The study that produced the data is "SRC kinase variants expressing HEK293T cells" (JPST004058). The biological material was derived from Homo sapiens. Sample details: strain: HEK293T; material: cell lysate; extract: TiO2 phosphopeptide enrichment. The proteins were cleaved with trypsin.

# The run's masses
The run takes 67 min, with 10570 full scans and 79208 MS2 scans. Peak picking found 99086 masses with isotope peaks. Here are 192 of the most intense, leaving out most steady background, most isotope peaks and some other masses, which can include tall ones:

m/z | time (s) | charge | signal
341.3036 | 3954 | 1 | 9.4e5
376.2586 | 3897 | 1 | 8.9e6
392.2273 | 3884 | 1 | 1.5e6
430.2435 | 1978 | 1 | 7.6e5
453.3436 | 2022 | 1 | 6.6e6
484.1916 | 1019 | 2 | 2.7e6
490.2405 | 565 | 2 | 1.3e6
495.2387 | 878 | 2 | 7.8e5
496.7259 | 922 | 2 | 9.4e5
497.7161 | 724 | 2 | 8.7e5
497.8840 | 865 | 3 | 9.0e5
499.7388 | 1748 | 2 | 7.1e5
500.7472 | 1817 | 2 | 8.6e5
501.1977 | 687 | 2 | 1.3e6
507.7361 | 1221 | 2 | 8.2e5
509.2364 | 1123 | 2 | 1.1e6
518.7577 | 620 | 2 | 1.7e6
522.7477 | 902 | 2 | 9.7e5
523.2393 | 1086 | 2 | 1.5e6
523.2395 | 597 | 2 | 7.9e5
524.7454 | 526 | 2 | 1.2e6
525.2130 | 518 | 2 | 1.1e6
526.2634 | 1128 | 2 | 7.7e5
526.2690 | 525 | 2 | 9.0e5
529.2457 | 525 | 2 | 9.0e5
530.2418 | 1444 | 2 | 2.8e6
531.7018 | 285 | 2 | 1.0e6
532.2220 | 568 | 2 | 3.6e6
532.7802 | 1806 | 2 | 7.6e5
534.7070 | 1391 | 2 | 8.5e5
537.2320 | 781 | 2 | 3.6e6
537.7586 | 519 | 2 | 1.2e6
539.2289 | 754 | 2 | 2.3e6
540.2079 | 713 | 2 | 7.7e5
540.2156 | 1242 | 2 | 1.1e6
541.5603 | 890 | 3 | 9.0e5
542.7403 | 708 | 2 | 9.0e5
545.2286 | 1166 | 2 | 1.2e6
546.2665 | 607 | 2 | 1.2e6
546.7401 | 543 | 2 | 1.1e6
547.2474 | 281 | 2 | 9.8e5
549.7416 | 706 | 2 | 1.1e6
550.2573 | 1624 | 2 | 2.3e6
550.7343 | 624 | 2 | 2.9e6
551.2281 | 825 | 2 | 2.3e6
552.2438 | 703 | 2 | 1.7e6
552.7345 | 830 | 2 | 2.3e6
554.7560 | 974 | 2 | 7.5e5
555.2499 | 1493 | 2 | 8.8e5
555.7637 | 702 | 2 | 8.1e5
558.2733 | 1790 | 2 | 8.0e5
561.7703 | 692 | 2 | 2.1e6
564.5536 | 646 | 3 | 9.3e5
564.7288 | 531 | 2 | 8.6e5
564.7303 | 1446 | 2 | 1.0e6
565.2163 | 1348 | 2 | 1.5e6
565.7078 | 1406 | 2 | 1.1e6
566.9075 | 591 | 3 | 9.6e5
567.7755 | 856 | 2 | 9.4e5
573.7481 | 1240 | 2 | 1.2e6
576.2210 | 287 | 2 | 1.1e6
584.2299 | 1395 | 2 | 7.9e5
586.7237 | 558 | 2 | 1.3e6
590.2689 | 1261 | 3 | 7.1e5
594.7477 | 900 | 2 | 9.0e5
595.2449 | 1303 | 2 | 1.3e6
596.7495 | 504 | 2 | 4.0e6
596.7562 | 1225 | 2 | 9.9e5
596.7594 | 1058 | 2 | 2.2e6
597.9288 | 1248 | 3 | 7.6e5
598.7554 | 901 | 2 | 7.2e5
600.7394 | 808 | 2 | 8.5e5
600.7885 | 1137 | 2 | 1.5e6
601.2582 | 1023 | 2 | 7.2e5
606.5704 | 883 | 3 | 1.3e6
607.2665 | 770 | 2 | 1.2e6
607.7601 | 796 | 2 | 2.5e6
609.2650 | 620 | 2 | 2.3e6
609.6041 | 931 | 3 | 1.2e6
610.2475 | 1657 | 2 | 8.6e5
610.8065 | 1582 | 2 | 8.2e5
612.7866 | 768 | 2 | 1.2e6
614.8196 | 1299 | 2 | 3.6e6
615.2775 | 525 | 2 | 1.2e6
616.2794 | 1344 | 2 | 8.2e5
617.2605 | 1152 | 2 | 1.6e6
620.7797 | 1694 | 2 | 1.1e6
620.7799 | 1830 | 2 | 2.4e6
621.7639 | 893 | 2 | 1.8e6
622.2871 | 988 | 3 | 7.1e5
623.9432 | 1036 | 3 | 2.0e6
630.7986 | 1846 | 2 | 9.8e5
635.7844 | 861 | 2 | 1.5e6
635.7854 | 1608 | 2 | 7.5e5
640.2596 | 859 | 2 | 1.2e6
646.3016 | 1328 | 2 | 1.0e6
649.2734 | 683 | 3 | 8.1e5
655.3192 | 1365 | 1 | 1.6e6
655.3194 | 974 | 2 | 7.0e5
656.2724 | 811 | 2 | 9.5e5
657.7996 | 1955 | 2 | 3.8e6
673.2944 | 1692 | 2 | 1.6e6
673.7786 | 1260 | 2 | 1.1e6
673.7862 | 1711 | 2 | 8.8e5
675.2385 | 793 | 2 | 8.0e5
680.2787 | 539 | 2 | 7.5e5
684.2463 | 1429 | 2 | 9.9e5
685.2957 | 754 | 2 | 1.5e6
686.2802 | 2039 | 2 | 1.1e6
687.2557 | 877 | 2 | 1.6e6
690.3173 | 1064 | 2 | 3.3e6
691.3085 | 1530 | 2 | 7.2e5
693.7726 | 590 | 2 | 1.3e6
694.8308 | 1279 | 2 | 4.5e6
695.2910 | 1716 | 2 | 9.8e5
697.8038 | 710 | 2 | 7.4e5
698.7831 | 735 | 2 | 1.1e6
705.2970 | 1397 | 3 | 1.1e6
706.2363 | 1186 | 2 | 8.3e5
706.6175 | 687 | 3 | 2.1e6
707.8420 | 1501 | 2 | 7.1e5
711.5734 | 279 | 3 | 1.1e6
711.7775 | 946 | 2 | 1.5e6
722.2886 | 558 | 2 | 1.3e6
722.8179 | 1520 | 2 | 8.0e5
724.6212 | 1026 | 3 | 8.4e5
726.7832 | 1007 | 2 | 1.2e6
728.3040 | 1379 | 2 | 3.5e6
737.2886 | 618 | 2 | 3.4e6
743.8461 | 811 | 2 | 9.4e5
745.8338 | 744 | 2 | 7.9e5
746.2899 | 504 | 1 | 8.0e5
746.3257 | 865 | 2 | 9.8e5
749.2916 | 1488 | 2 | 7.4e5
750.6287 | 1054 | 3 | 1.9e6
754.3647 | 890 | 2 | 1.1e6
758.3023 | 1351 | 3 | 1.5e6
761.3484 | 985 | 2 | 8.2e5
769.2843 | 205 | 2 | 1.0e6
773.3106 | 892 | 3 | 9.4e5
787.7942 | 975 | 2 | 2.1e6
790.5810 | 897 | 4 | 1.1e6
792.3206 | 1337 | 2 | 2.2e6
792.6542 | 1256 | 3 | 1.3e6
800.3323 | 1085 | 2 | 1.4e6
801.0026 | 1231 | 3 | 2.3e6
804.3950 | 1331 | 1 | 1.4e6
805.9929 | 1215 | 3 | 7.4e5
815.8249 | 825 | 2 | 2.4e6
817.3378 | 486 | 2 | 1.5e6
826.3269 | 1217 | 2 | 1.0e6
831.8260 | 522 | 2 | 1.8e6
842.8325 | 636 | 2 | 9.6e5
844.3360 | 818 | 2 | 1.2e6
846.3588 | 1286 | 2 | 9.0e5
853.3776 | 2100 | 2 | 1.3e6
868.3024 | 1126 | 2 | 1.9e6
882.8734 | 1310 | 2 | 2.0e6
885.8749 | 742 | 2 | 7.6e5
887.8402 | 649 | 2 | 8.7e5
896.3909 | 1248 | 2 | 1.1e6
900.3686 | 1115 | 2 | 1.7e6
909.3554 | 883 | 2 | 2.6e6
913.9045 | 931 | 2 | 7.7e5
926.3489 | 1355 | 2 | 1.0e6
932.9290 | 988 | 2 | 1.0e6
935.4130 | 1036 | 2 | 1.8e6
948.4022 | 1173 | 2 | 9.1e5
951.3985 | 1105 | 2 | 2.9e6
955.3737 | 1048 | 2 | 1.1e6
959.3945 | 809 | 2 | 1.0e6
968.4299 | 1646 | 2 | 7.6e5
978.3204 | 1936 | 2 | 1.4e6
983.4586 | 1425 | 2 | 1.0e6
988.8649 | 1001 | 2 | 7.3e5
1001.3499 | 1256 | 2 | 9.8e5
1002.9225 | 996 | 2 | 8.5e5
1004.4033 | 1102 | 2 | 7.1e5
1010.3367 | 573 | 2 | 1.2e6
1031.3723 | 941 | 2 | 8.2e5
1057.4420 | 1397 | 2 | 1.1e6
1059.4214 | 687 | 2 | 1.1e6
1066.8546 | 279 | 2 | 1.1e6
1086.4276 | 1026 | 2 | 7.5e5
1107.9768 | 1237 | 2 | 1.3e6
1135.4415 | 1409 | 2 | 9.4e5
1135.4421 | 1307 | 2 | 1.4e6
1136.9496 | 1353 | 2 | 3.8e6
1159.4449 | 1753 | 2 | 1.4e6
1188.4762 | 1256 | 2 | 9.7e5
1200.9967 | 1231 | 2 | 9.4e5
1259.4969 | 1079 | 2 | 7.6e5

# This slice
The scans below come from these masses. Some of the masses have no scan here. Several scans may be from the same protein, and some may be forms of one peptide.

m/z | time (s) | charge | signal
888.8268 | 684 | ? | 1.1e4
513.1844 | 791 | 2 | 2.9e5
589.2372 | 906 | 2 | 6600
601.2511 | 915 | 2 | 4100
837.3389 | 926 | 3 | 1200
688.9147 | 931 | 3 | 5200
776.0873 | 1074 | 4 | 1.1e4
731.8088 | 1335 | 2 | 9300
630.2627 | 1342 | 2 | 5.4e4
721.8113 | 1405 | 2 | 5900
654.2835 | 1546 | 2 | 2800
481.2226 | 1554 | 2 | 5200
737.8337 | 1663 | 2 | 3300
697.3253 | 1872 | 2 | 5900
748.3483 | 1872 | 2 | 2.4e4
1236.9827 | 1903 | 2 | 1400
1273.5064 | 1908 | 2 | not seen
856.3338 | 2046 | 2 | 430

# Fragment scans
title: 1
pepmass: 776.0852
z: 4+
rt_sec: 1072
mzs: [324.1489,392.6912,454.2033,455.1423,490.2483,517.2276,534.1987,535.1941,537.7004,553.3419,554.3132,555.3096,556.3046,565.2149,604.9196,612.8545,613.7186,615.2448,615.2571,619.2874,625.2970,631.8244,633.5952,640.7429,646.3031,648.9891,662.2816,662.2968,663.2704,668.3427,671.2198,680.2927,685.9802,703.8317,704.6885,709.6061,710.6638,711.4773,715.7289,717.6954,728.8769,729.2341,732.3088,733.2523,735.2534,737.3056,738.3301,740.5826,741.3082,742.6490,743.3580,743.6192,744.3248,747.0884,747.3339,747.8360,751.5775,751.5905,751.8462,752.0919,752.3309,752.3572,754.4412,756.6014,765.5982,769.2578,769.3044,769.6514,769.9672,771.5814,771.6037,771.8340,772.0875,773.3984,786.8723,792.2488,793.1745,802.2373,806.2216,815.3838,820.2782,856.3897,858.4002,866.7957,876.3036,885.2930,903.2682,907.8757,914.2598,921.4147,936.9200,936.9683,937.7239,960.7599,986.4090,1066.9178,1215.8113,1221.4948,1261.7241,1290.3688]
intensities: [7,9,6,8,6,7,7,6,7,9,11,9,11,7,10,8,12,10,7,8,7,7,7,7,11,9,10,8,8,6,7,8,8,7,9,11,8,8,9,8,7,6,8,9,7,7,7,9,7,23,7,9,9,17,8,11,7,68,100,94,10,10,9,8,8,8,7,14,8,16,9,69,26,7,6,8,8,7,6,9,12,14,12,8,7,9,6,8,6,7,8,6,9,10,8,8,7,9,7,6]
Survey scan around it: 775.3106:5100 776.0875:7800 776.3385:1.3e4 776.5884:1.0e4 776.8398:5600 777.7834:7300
Best match: none found

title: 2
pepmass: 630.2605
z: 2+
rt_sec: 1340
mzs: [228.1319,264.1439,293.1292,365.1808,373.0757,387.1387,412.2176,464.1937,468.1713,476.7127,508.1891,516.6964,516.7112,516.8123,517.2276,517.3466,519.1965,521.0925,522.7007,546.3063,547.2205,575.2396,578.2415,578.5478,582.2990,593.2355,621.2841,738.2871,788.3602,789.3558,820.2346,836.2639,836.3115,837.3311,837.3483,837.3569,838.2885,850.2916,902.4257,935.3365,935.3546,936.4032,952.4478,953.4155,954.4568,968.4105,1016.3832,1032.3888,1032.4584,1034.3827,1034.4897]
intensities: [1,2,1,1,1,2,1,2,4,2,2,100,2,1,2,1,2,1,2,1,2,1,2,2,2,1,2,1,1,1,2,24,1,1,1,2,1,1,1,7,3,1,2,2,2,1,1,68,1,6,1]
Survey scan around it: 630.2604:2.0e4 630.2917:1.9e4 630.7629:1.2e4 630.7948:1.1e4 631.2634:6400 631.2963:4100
Best match: NIPVY(ph)EC(cam)ER (prob. 99%)
Assigned peaks: 228.1319 [b2], 464.1937 [y3], 468.1713 [y6²⁺], 508.1891 [y7-NH3²⁺], 516.6964 [y7²⁺], 593.2355 [y4], 836.2639 [y5], 935.3365 [y6], 1032.3888 [y7]

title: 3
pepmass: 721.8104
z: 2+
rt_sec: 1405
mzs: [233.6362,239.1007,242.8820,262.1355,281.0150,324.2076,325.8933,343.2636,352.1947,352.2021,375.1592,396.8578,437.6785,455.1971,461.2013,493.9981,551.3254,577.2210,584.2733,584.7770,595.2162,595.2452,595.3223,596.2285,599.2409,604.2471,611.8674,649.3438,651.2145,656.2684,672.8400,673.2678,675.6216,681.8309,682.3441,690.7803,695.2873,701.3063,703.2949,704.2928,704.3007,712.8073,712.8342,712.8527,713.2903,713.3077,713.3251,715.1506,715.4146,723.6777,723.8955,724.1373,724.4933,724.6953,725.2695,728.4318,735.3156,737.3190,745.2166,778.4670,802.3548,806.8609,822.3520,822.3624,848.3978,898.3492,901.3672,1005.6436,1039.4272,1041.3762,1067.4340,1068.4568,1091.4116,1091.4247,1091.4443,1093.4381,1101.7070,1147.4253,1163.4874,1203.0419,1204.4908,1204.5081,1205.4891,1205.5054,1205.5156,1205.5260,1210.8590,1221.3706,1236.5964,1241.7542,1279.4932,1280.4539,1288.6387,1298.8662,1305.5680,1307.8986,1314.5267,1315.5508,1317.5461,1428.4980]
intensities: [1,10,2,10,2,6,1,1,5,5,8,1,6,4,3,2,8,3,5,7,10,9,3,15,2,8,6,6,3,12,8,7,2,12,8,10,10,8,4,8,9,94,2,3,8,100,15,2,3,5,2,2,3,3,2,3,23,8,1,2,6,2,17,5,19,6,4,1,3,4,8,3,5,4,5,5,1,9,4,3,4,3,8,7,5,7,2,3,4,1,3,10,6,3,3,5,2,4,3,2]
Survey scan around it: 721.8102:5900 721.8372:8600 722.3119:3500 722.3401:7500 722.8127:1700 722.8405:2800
Best match: HTIY(ph)INNMNDK (prob. 99%)
Assigned peaks: 262.1355 [y2], 324.2076 [a3], 352.1947 [b3], 577.2210 [b4-H2O], 595.2162 [b4], 604.2471 [y5-NH3], 712.8073 [prec-H2O²⁺], 713.2903 [prec-NH3²⁺], 735.3156 [y6], 822.3520 [b6], 848.3978 [y7], 1067.4340 [b8], 1091.4247 [y8], 1163.4874 [b9-H2O], 1204.5081 [y9], 1279.4932 [b10-NH3], 1305.5680 [y10]

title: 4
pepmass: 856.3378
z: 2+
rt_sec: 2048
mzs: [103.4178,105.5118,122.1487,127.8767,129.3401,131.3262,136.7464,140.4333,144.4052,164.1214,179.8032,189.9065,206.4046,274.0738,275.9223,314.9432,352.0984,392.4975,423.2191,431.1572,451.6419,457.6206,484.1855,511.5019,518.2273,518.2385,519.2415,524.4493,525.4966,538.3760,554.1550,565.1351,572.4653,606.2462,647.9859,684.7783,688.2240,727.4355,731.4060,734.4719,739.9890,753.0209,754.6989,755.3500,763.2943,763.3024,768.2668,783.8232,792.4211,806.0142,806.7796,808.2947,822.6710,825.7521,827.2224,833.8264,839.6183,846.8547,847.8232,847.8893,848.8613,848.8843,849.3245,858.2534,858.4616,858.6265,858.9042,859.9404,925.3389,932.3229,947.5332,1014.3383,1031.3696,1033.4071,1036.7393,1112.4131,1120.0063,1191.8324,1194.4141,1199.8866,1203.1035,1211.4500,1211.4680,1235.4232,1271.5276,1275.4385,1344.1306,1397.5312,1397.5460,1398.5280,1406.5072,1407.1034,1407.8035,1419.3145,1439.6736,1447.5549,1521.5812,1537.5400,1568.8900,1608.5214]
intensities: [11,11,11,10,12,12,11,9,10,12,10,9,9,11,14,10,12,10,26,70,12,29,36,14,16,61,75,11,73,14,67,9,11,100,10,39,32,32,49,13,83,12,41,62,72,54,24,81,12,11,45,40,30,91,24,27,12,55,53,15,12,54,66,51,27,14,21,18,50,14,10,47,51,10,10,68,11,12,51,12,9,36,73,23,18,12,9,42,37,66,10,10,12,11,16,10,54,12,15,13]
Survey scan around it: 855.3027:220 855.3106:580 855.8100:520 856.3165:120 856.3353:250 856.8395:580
Best match: WQGETWY(ph)YGPC(cam)GK (prob. 70%); alternatively WQGETWYY(ph)GPC(cam)GK (prob. 15%)
The fragments leave the site open.
Assigned peaks for the first candidate: 484.1855 [b4-NH3], 518.2385 [y5], 763.2943 [y12²⁺], 847.8232 [prec-NH3²⁺], 1014.3383 [b7-NH3], 1031.3696 [b7], 1194.4141 [b8], 1211.4680 [y9], 1397.5312 [y11], 1398.5280 [y11+i]

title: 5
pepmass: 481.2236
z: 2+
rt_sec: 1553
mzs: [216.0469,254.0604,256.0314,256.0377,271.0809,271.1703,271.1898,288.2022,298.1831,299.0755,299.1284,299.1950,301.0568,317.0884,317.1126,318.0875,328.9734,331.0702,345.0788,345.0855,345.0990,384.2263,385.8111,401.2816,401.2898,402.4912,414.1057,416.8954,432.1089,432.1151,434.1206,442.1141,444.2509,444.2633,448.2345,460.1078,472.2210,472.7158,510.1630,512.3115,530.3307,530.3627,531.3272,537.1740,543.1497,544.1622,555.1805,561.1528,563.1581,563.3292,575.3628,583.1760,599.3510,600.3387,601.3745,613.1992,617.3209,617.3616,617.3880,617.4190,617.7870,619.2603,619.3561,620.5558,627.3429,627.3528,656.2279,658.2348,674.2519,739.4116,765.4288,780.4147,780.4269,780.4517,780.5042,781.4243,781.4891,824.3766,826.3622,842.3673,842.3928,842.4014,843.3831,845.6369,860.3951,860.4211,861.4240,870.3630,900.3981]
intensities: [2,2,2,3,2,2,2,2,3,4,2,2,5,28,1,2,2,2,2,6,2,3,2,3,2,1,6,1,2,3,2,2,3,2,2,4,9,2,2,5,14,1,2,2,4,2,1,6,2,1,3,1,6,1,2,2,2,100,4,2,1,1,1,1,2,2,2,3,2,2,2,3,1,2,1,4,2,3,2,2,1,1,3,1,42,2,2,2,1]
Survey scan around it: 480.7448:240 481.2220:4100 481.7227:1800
Best match: TY(ph)SELLR (prob. 99%)
Assigned peaks: 288.2022 [y2], 317.0884 [a2], 331.0702 [Y(ph)S internal], 345.0855 [b2], 401.2898 [y3], 414.1057 [b3-H2O], 432.1151 [b3], 472.2210 [prec-H2O²⁺], 472.7158 [prec-NH3²⁺], 512.3115 [y4-H2O], 530.3307 [y4], 543.1497 [b4-H2O], 561.1528 [b4], 599.3510 [y5-H2O], 600.3387 [y5-NH3], 617.3616 [y5], 656.2279 [b5-H2O], 674.2519 [b5], 842.3928 [y6-H2O], 860.3951 [y6]

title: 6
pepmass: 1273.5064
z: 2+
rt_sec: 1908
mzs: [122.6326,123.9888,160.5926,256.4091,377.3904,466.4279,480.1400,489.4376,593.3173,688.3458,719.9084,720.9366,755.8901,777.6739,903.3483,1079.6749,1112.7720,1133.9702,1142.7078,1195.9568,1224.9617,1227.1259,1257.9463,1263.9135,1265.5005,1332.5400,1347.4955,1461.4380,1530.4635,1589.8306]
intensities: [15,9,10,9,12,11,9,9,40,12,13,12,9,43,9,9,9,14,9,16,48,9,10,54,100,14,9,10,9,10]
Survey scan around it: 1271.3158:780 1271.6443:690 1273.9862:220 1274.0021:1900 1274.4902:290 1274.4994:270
Best match: no reliable match

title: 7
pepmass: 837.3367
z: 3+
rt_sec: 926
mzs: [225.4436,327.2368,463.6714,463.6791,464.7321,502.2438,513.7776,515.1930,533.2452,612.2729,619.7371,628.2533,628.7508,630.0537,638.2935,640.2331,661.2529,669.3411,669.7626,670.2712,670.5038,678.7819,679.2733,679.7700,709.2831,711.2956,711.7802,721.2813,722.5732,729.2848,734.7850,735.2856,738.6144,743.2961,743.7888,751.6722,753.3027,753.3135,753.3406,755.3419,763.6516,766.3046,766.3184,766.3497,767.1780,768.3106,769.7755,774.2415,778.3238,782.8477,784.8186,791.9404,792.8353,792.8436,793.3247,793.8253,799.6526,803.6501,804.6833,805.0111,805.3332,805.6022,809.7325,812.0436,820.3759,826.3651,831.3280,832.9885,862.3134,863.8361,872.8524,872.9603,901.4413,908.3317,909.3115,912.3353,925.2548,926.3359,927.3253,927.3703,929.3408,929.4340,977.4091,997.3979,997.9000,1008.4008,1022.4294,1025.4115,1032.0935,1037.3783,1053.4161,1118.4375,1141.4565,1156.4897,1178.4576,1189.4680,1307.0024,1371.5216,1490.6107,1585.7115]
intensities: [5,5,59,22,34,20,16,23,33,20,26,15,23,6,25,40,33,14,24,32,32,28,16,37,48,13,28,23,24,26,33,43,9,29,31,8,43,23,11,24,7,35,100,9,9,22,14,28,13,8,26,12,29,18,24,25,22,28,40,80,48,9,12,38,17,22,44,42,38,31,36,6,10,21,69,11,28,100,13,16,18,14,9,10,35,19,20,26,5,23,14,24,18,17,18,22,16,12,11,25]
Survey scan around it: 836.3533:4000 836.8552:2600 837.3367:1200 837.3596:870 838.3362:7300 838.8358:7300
Best match: HTPNTSDNEGSDTEVC(cam)GPNS(ph)PSK (prob. 65%); alternatively HTPNTSDNEGSDTEVC(cam)GPNSPS(ph)K (prob. 25%)
The fragments leave the site open.
Assigned peaks for the first candidate: 463.6791 [y8²⁺], 533.2452 [b5-H2O], 619.7371 [b12-NH3²⁺], 628.2533 [b12²⁺], 628.7508 [b12²⁺+i], 638.2935 [b6], 669.7626 [b13-H2O²⁺], 670.2712 [b13-NH3²⁺], 678.7819 [b13²⁺], 709.2831 [y6], 729.2848 [y13²⁺], 734.7850 [b14-NH3²⁺], 735.2856 [b14-NH3²⁺+i], 743.2961 [b14²⁺], 753.3135 [b7], 766.3184 [y7], 792.8353 [b15²⁺], 804.6833 [prec-H3PO4³⁺], 805.0111 [prec-H3PO4³⁺+i], 831.3280 [prec-H2O³⁺], 863.8361 [b16-H2O²⁺], 872.8524 [b16²⁺], 908.3317 [y8-H2O], 909.3115 [y8-NH3], 926.3359 [y8], 997.9000 [b19-H2O²⁺], 1008.4008 [y9-NH3], 1025.4115 [y9], 1053.4161 [b10], 1178.4576 [y22-NH3²⁺]

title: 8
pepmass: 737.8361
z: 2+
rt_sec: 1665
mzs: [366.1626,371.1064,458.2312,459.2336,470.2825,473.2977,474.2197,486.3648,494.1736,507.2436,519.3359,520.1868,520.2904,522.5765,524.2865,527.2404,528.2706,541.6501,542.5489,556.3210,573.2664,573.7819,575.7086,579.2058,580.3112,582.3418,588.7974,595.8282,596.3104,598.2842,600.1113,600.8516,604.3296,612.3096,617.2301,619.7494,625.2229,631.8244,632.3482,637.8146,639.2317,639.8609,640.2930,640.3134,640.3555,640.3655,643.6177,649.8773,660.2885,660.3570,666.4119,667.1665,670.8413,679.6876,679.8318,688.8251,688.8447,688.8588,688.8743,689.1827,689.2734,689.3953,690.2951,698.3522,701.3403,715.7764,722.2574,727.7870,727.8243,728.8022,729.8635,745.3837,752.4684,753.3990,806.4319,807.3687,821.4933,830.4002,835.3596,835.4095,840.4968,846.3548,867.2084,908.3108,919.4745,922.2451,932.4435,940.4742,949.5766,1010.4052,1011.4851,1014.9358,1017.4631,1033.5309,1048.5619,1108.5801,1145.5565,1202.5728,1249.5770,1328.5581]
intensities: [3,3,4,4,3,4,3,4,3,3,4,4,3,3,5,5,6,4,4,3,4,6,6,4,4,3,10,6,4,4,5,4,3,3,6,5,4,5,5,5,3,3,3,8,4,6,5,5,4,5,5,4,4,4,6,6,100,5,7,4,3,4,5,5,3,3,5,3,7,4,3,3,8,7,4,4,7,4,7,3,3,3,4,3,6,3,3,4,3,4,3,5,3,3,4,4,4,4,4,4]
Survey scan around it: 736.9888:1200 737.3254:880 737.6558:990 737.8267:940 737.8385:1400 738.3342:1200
Best match: AEEKS(ph)PIS(ph)INVK (prob. 99%)
Assigned peaks: 458.2312 [b4], 524.2865 [y9-H3PO4²⁺], 527.2404 [b5-H3PO4], 573.2664 [y9²⁺], 588.7974 [y10-H3PO4²⁺], 625.2229 [b5], 640.3134 [y5], 688.8447 [prec-H3PO4²⁺], 752.4684 [y7-H3PO4], 753.3990 [y6], 807.3687 [a7], 835.3596 [b7], 919.4745 [y8-H3PO4], 1017.4631 [b9-H3PO4], 1145.5565 [y9], 1328.5581 [b11]

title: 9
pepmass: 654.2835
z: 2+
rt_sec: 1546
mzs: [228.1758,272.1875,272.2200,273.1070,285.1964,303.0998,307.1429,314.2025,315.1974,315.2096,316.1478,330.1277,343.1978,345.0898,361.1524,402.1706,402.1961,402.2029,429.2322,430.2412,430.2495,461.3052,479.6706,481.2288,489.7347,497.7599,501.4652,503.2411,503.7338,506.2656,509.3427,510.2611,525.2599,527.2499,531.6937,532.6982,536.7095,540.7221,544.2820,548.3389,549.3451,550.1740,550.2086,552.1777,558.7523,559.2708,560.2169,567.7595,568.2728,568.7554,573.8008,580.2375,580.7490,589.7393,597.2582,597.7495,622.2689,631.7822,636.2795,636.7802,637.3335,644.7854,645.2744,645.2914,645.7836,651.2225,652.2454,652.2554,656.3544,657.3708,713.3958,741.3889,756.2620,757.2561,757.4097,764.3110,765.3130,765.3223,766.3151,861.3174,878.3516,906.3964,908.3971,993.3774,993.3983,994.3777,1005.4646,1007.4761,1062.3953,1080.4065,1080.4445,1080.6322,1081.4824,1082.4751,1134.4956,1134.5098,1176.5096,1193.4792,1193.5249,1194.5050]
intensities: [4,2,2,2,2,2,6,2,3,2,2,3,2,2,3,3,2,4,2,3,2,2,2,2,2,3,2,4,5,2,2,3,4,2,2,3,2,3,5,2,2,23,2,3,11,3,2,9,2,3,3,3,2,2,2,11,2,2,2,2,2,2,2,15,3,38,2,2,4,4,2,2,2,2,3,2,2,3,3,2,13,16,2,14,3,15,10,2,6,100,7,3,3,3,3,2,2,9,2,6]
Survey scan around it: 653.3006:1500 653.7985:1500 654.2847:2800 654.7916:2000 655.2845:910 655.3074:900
Best match: (ac)-MEVDY(ph)SVSKK (prob. 90%)
Assigned peaks: 303.0998 [b2], 402.1706 [b3], 461.3052 [y4], 503.2411 [y8²⁺], 548.3389 [y5], 558.7523 [y9-H2O²⁺], 567.7595 [y9²⁺], 645.2744 [prec-H2O²⁺], 906.3964 [y7], 1005.4646 [y8], 1134.5098 [y9]

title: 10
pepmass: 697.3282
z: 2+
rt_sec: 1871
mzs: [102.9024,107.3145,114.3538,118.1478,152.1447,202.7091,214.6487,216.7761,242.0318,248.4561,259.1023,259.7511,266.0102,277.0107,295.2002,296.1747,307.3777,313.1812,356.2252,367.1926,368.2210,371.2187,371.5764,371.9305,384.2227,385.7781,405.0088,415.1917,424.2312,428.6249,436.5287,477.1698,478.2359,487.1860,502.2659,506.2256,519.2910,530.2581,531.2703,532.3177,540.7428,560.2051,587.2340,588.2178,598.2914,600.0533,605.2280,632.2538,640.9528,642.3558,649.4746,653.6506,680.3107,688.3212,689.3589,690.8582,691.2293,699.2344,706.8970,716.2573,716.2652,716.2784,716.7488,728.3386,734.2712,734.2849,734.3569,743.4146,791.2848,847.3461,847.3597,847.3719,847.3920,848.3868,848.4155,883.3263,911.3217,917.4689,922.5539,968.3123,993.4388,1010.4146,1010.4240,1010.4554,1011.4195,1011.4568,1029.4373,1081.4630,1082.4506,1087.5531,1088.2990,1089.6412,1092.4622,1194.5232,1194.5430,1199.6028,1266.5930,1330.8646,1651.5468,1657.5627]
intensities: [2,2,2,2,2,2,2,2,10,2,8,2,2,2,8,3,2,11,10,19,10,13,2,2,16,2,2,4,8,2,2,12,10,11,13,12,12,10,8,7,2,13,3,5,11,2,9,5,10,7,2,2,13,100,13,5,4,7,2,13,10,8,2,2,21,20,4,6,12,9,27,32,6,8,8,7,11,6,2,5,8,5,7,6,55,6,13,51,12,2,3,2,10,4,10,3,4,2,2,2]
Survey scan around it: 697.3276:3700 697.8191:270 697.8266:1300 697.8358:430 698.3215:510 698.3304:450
Best match: QALAYLEQSY(ph)K (prob. 99%)
Assigned peaks: 313.1812 [b3], 356.2252 [a4], 367.1926 [b4-NH3], 384.2227 [b4], 477.1698 [y3], 530.2581 [b5-NH3], 587.2340 [y4-H2O], 588.2178 [y4-NH3], 605.2280 [y4], 642.3558 [b6-H2O], 688.3212 [prec-H2O²⁺], 716.2652 [y5-H2O], 734.2712 [y5], 847.3597 [y6], 917.4689 [b8], 1010.4240 [y7], 1081.4630 [y8], 1194.5430 [y9]

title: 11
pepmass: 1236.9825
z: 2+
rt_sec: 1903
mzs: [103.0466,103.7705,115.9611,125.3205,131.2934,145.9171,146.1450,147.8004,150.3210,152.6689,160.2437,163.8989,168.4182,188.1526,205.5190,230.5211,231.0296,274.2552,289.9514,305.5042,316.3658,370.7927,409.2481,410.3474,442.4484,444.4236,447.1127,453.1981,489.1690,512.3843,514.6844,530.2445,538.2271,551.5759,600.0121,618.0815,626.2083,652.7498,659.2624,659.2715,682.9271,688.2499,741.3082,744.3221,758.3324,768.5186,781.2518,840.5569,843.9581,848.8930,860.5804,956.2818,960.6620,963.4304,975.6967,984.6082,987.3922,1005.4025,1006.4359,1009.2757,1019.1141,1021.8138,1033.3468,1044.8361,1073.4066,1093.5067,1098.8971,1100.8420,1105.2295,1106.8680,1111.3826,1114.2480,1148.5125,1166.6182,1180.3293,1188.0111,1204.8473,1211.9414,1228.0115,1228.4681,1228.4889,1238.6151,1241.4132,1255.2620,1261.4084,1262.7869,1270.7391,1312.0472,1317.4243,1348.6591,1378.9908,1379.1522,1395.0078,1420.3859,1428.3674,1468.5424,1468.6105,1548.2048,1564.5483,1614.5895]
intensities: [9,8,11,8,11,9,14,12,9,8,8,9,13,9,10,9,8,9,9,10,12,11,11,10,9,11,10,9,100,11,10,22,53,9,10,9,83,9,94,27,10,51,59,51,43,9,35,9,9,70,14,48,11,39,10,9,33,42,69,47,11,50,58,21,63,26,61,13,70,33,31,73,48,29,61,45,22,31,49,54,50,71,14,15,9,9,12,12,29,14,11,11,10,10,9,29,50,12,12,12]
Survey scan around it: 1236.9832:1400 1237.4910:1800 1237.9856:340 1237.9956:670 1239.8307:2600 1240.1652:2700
Best match: NSQEAEVSC(cam)PFIDNTY(ph)SC(cam)SGK (prob. 85%)
Assigned peaks: 538.2271 [y5], 659.2624 [b6], 741.3082 [b7-NH3], 758.3324 [b7], 781.2518 [y6], 987.3922 [b9-H2O], 1005.4025 [b9], 1111.3826 [y9], 1188.0111 [prec-H3PO4²⁺], 1228.4681 [prec-NH3²⁺], 1468.6105 [y12]

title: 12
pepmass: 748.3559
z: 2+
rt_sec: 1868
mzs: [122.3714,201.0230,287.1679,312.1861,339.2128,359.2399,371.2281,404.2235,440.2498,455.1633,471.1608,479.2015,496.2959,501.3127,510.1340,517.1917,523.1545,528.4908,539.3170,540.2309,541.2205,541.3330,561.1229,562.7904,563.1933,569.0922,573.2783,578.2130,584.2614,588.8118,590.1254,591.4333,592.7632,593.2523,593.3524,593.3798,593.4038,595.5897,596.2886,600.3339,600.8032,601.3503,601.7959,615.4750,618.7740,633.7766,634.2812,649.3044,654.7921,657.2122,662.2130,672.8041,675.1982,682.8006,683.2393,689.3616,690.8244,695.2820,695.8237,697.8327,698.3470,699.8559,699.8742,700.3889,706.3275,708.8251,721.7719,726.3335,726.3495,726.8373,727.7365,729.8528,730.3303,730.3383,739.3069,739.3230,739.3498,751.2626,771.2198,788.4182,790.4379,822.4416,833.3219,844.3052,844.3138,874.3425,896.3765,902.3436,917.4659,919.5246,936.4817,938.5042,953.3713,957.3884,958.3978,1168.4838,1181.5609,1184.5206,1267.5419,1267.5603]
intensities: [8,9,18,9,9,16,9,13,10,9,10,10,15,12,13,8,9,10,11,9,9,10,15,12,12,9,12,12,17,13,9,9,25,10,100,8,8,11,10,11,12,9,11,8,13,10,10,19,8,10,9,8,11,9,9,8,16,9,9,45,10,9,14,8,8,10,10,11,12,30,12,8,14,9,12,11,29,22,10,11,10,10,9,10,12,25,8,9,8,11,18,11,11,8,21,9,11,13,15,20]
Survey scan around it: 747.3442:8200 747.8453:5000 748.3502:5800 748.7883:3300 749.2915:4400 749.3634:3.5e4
Best match: TPIQVLHEY(ph)GMK (prob. 99%)
Assigned peaks: 312.1861 [b3], 440.2498 [b4], 479.2015 [y7²⁺], 539.3170 [b5], 578.2130 [y4], 592.7632 [y9²⁺], 649.3044 [y10²⁺], 697.8327 [y11²⁺], 739.3498 [prec-H2O²⁺], 844.3052 [y6], 957.3884 [y7], 1184.5206 [y9]

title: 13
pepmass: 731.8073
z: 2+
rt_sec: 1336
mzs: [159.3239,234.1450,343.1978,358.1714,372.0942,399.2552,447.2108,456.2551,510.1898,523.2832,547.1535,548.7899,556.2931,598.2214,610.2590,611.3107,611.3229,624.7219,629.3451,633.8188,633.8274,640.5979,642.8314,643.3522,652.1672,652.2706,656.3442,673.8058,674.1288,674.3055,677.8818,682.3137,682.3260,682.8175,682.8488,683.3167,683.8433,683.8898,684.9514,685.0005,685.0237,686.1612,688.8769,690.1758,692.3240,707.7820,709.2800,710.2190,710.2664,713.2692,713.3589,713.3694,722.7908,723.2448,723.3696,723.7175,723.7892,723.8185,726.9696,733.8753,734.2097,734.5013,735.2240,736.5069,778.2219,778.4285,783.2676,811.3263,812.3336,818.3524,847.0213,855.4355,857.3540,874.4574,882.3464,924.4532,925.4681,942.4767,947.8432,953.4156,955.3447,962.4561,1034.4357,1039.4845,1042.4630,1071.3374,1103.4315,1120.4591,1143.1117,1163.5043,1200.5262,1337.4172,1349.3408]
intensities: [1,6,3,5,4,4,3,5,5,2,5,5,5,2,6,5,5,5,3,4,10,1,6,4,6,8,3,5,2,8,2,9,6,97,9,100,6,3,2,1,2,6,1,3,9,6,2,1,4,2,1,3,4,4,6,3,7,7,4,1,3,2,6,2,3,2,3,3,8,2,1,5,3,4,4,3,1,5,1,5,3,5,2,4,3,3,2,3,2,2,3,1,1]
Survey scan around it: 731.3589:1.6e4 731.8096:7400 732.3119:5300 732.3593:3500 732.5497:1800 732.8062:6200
Best match: no reliable match

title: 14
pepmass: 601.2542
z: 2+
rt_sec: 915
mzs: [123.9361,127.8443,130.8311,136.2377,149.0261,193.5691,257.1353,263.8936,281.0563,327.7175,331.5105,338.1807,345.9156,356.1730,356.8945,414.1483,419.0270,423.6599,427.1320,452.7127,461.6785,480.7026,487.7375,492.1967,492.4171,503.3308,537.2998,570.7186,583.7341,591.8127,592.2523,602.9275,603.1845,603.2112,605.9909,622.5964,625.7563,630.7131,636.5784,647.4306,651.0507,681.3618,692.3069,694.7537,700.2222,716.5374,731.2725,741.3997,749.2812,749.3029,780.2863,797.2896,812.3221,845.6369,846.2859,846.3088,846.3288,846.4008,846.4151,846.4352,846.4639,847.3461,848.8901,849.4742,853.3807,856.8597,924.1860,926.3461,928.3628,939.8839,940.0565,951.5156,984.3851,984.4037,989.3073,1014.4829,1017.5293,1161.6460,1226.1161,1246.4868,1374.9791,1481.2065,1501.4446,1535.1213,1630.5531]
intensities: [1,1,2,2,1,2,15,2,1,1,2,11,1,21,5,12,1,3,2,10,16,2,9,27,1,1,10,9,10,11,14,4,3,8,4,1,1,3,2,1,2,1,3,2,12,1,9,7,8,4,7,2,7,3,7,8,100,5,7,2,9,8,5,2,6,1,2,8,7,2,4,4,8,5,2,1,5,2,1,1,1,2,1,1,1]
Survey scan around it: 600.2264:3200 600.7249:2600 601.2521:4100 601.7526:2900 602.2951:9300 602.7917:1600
Best match: AFHPTY(ph)EEK (prob. 80%)
Assigned peaks: 356.1730 [b3], 423.6599 [y6²⁺], 492.1967 [y7²⁺], 592.2523 [prec-H2O²⁺], 700.2222 [PTY(ph)EE internal], 731.2725 [y5-H2O], 749.2812 [y5], 797.2896 [b6], 846.3288 [y6], 926.3461 [b7]

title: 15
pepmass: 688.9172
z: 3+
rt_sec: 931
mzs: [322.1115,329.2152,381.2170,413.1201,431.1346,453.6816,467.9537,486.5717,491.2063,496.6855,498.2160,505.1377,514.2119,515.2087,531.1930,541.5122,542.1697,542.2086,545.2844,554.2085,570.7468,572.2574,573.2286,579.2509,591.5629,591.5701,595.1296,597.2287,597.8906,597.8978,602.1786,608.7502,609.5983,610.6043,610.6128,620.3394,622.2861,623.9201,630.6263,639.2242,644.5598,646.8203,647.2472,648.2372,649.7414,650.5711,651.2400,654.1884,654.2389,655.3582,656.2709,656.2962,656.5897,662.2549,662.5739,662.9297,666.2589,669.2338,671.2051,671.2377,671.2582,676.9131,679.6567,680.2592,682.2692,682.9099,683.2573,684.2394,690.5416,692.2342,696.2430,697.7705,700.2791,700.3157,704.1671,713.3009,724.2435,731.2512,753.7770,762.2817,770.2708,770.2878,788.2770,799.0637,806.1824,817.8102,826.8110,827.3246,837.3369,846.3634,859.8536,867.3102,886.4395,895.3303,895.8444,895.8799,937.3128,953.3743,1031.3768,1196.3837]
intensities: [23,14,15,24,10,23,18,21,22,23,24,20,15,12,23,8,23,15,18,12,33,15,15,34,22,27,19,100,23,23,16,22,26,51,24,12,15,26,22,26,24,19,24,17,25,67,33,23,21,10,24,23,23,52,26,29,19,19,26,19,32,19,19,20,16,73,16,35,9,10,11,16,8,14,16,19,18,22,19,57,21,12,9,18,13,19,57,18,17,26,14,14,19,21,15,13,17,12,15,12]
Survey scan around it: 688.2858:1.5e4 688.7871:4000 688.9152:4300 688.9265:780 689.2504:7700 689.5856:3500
Best match: DC(cam)HEEVY(ph)AGSHQY(ph)PGR (prob. 90%); alternatively DC(cam)HEEVYAGS(ph)HQY(ph)PGR (prob. 5%)
The fragments leave the site open.
Assigned peaks for the first candidate: 413.1201 [b3], 453.6816 [y7-H2O²⁺], 491.2063 [y8²⁺], 542.1697 [b4], 554.2085 [y4-H2O], 597.2287 [y14³⁺], 639.2242 [y10-H2O²⁺], 648.2372 [y10²⁺], 650.5711 [y15³⁺], 671.2051 [b5], 682.9099 [prec-H2O³⁺], 683.2573 [y5-NH3], 697.7705 [y11²⁺], 700.2791 [y5], 753.7770 [y12-NH3²⁺], 762.2817 [y12²⁺], 770.2708 [b6], 817.8102 [y13-H2O²⁺], 826.8110 [y13²⁺], 837.3369 [y6], 895.3303 [y14²⁺], 937.3128 [b15-NH3²⁺]

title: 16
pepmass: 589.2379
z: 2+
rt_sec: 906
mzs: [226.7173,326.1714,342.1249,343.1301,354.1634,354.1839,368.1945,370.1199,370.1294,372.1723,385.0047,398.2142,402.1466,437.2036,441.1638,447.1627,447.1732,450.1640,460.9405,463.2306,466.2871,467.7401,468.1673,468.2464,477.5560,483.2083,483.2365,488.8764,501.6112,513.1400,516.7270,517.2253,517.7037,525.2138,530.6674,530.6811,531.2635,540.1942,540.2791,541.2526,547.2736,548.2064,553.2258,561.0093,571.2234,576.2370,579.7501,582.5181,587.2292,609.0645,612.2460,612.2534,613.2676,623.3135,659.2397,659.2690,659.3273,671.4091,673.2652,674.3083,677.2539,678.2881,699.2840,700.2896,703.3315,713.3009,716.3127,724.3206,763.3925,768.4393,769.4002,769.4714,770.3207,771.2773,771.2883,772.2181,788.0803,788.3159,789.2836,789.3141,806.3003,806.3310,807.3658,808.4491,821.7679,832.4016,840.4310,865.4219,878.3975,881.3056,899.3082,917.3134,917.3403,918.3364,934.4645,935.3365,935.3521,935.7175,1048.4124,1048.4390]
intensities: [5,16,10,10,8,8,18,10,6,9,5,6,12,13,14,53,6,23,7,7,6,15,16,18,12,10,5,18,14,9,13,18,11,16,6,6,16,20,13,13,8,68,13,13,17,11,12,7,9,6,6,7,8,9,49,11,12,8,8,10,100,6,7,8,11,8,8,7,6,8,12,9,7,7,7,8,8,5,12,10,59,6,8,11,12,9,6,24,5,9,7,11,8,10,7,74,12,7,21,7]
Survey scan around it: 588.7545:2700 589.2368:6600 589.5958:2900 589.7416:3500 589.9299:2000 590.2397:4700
Best match: ELEEETGY(ph)K (prob. 99%)
Assigned peaks: 354.1634 [b3-H2O], 372.1723 [b3], 447.1627 [y3], 468.1673 [y7²⁺], 483.2083 [b4-H2O], 548.2064 [y4], 612.2534 [b5-H2O], 659.2397 [y5-H2O], 677.2539 [y5], 713.3009 [b6-H2O], 770.3207 [b7-H2O], 788.3159 [b7], 789.2836 [y6-NH3], 806.3003 [y6], 917.3403 [y7-H2O], 935.3365 [y7], 1048.4124 [y8]

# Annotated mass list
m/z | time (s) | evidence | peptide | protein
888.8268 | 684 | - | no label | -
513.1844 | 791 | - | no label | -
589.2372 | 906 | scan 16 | ELEEETGY(ph)K | NUDT5
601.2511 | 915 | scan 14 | AFHPTY(ph)EEK (uncertain) | ACBD3, if the peptide is right
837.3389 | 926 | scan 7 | HTPNTSDNEGSDTEVC(cam)GPNS(ph)PSK (site uncertain) | PDZD8
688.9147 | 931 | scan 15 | DC(cam)HEEVY(ph)AGSHQY(ph)PGR (site uncertain) | ACBD3
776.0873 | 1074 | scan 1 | no label | -
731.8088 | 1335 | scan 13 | no label | -
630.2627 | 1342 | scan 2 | NIPVY(ph)EC(cam)ER | PRKRA
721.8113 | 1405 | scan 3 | HTIY(ph)INNMNDK | SNRPB2
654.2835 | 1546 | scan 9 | (ac)-MEVDY(ph)SVSKK | IGF2BP2
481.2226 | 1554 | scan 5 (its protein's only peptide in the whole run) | TY(ph)SELLR | TPGS1 (rests on one peptide)
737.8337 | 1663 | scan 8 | AEEKS(ph)PIS(ph)INVK | CCNL1
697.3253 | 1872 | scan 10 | QALAYLEQSY(ph)K | NUP93
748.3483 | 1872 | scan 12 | TPIQVLHEY(ph)GMK | PRKRA
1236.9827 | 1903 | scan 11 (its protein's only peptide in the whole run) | NSQEAEVSC(cam)PFIDNTY(ph)SC(cam)SGK | RBCK1 (rests on one peptide)
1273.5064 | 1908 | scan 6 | no label | -
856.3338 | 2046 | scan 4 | WQGETWY(ph)YGPC(cam)GK (site uncertain) | BAZ2A

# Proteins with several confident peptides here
- Scans 2 and 12: 2 peptides of Interferon-inducible double-stranded RNA-dependent protein kinase activator A (PRKRA, O75569). These scans cover residues 34-45 and 48-56 of its 313 residues.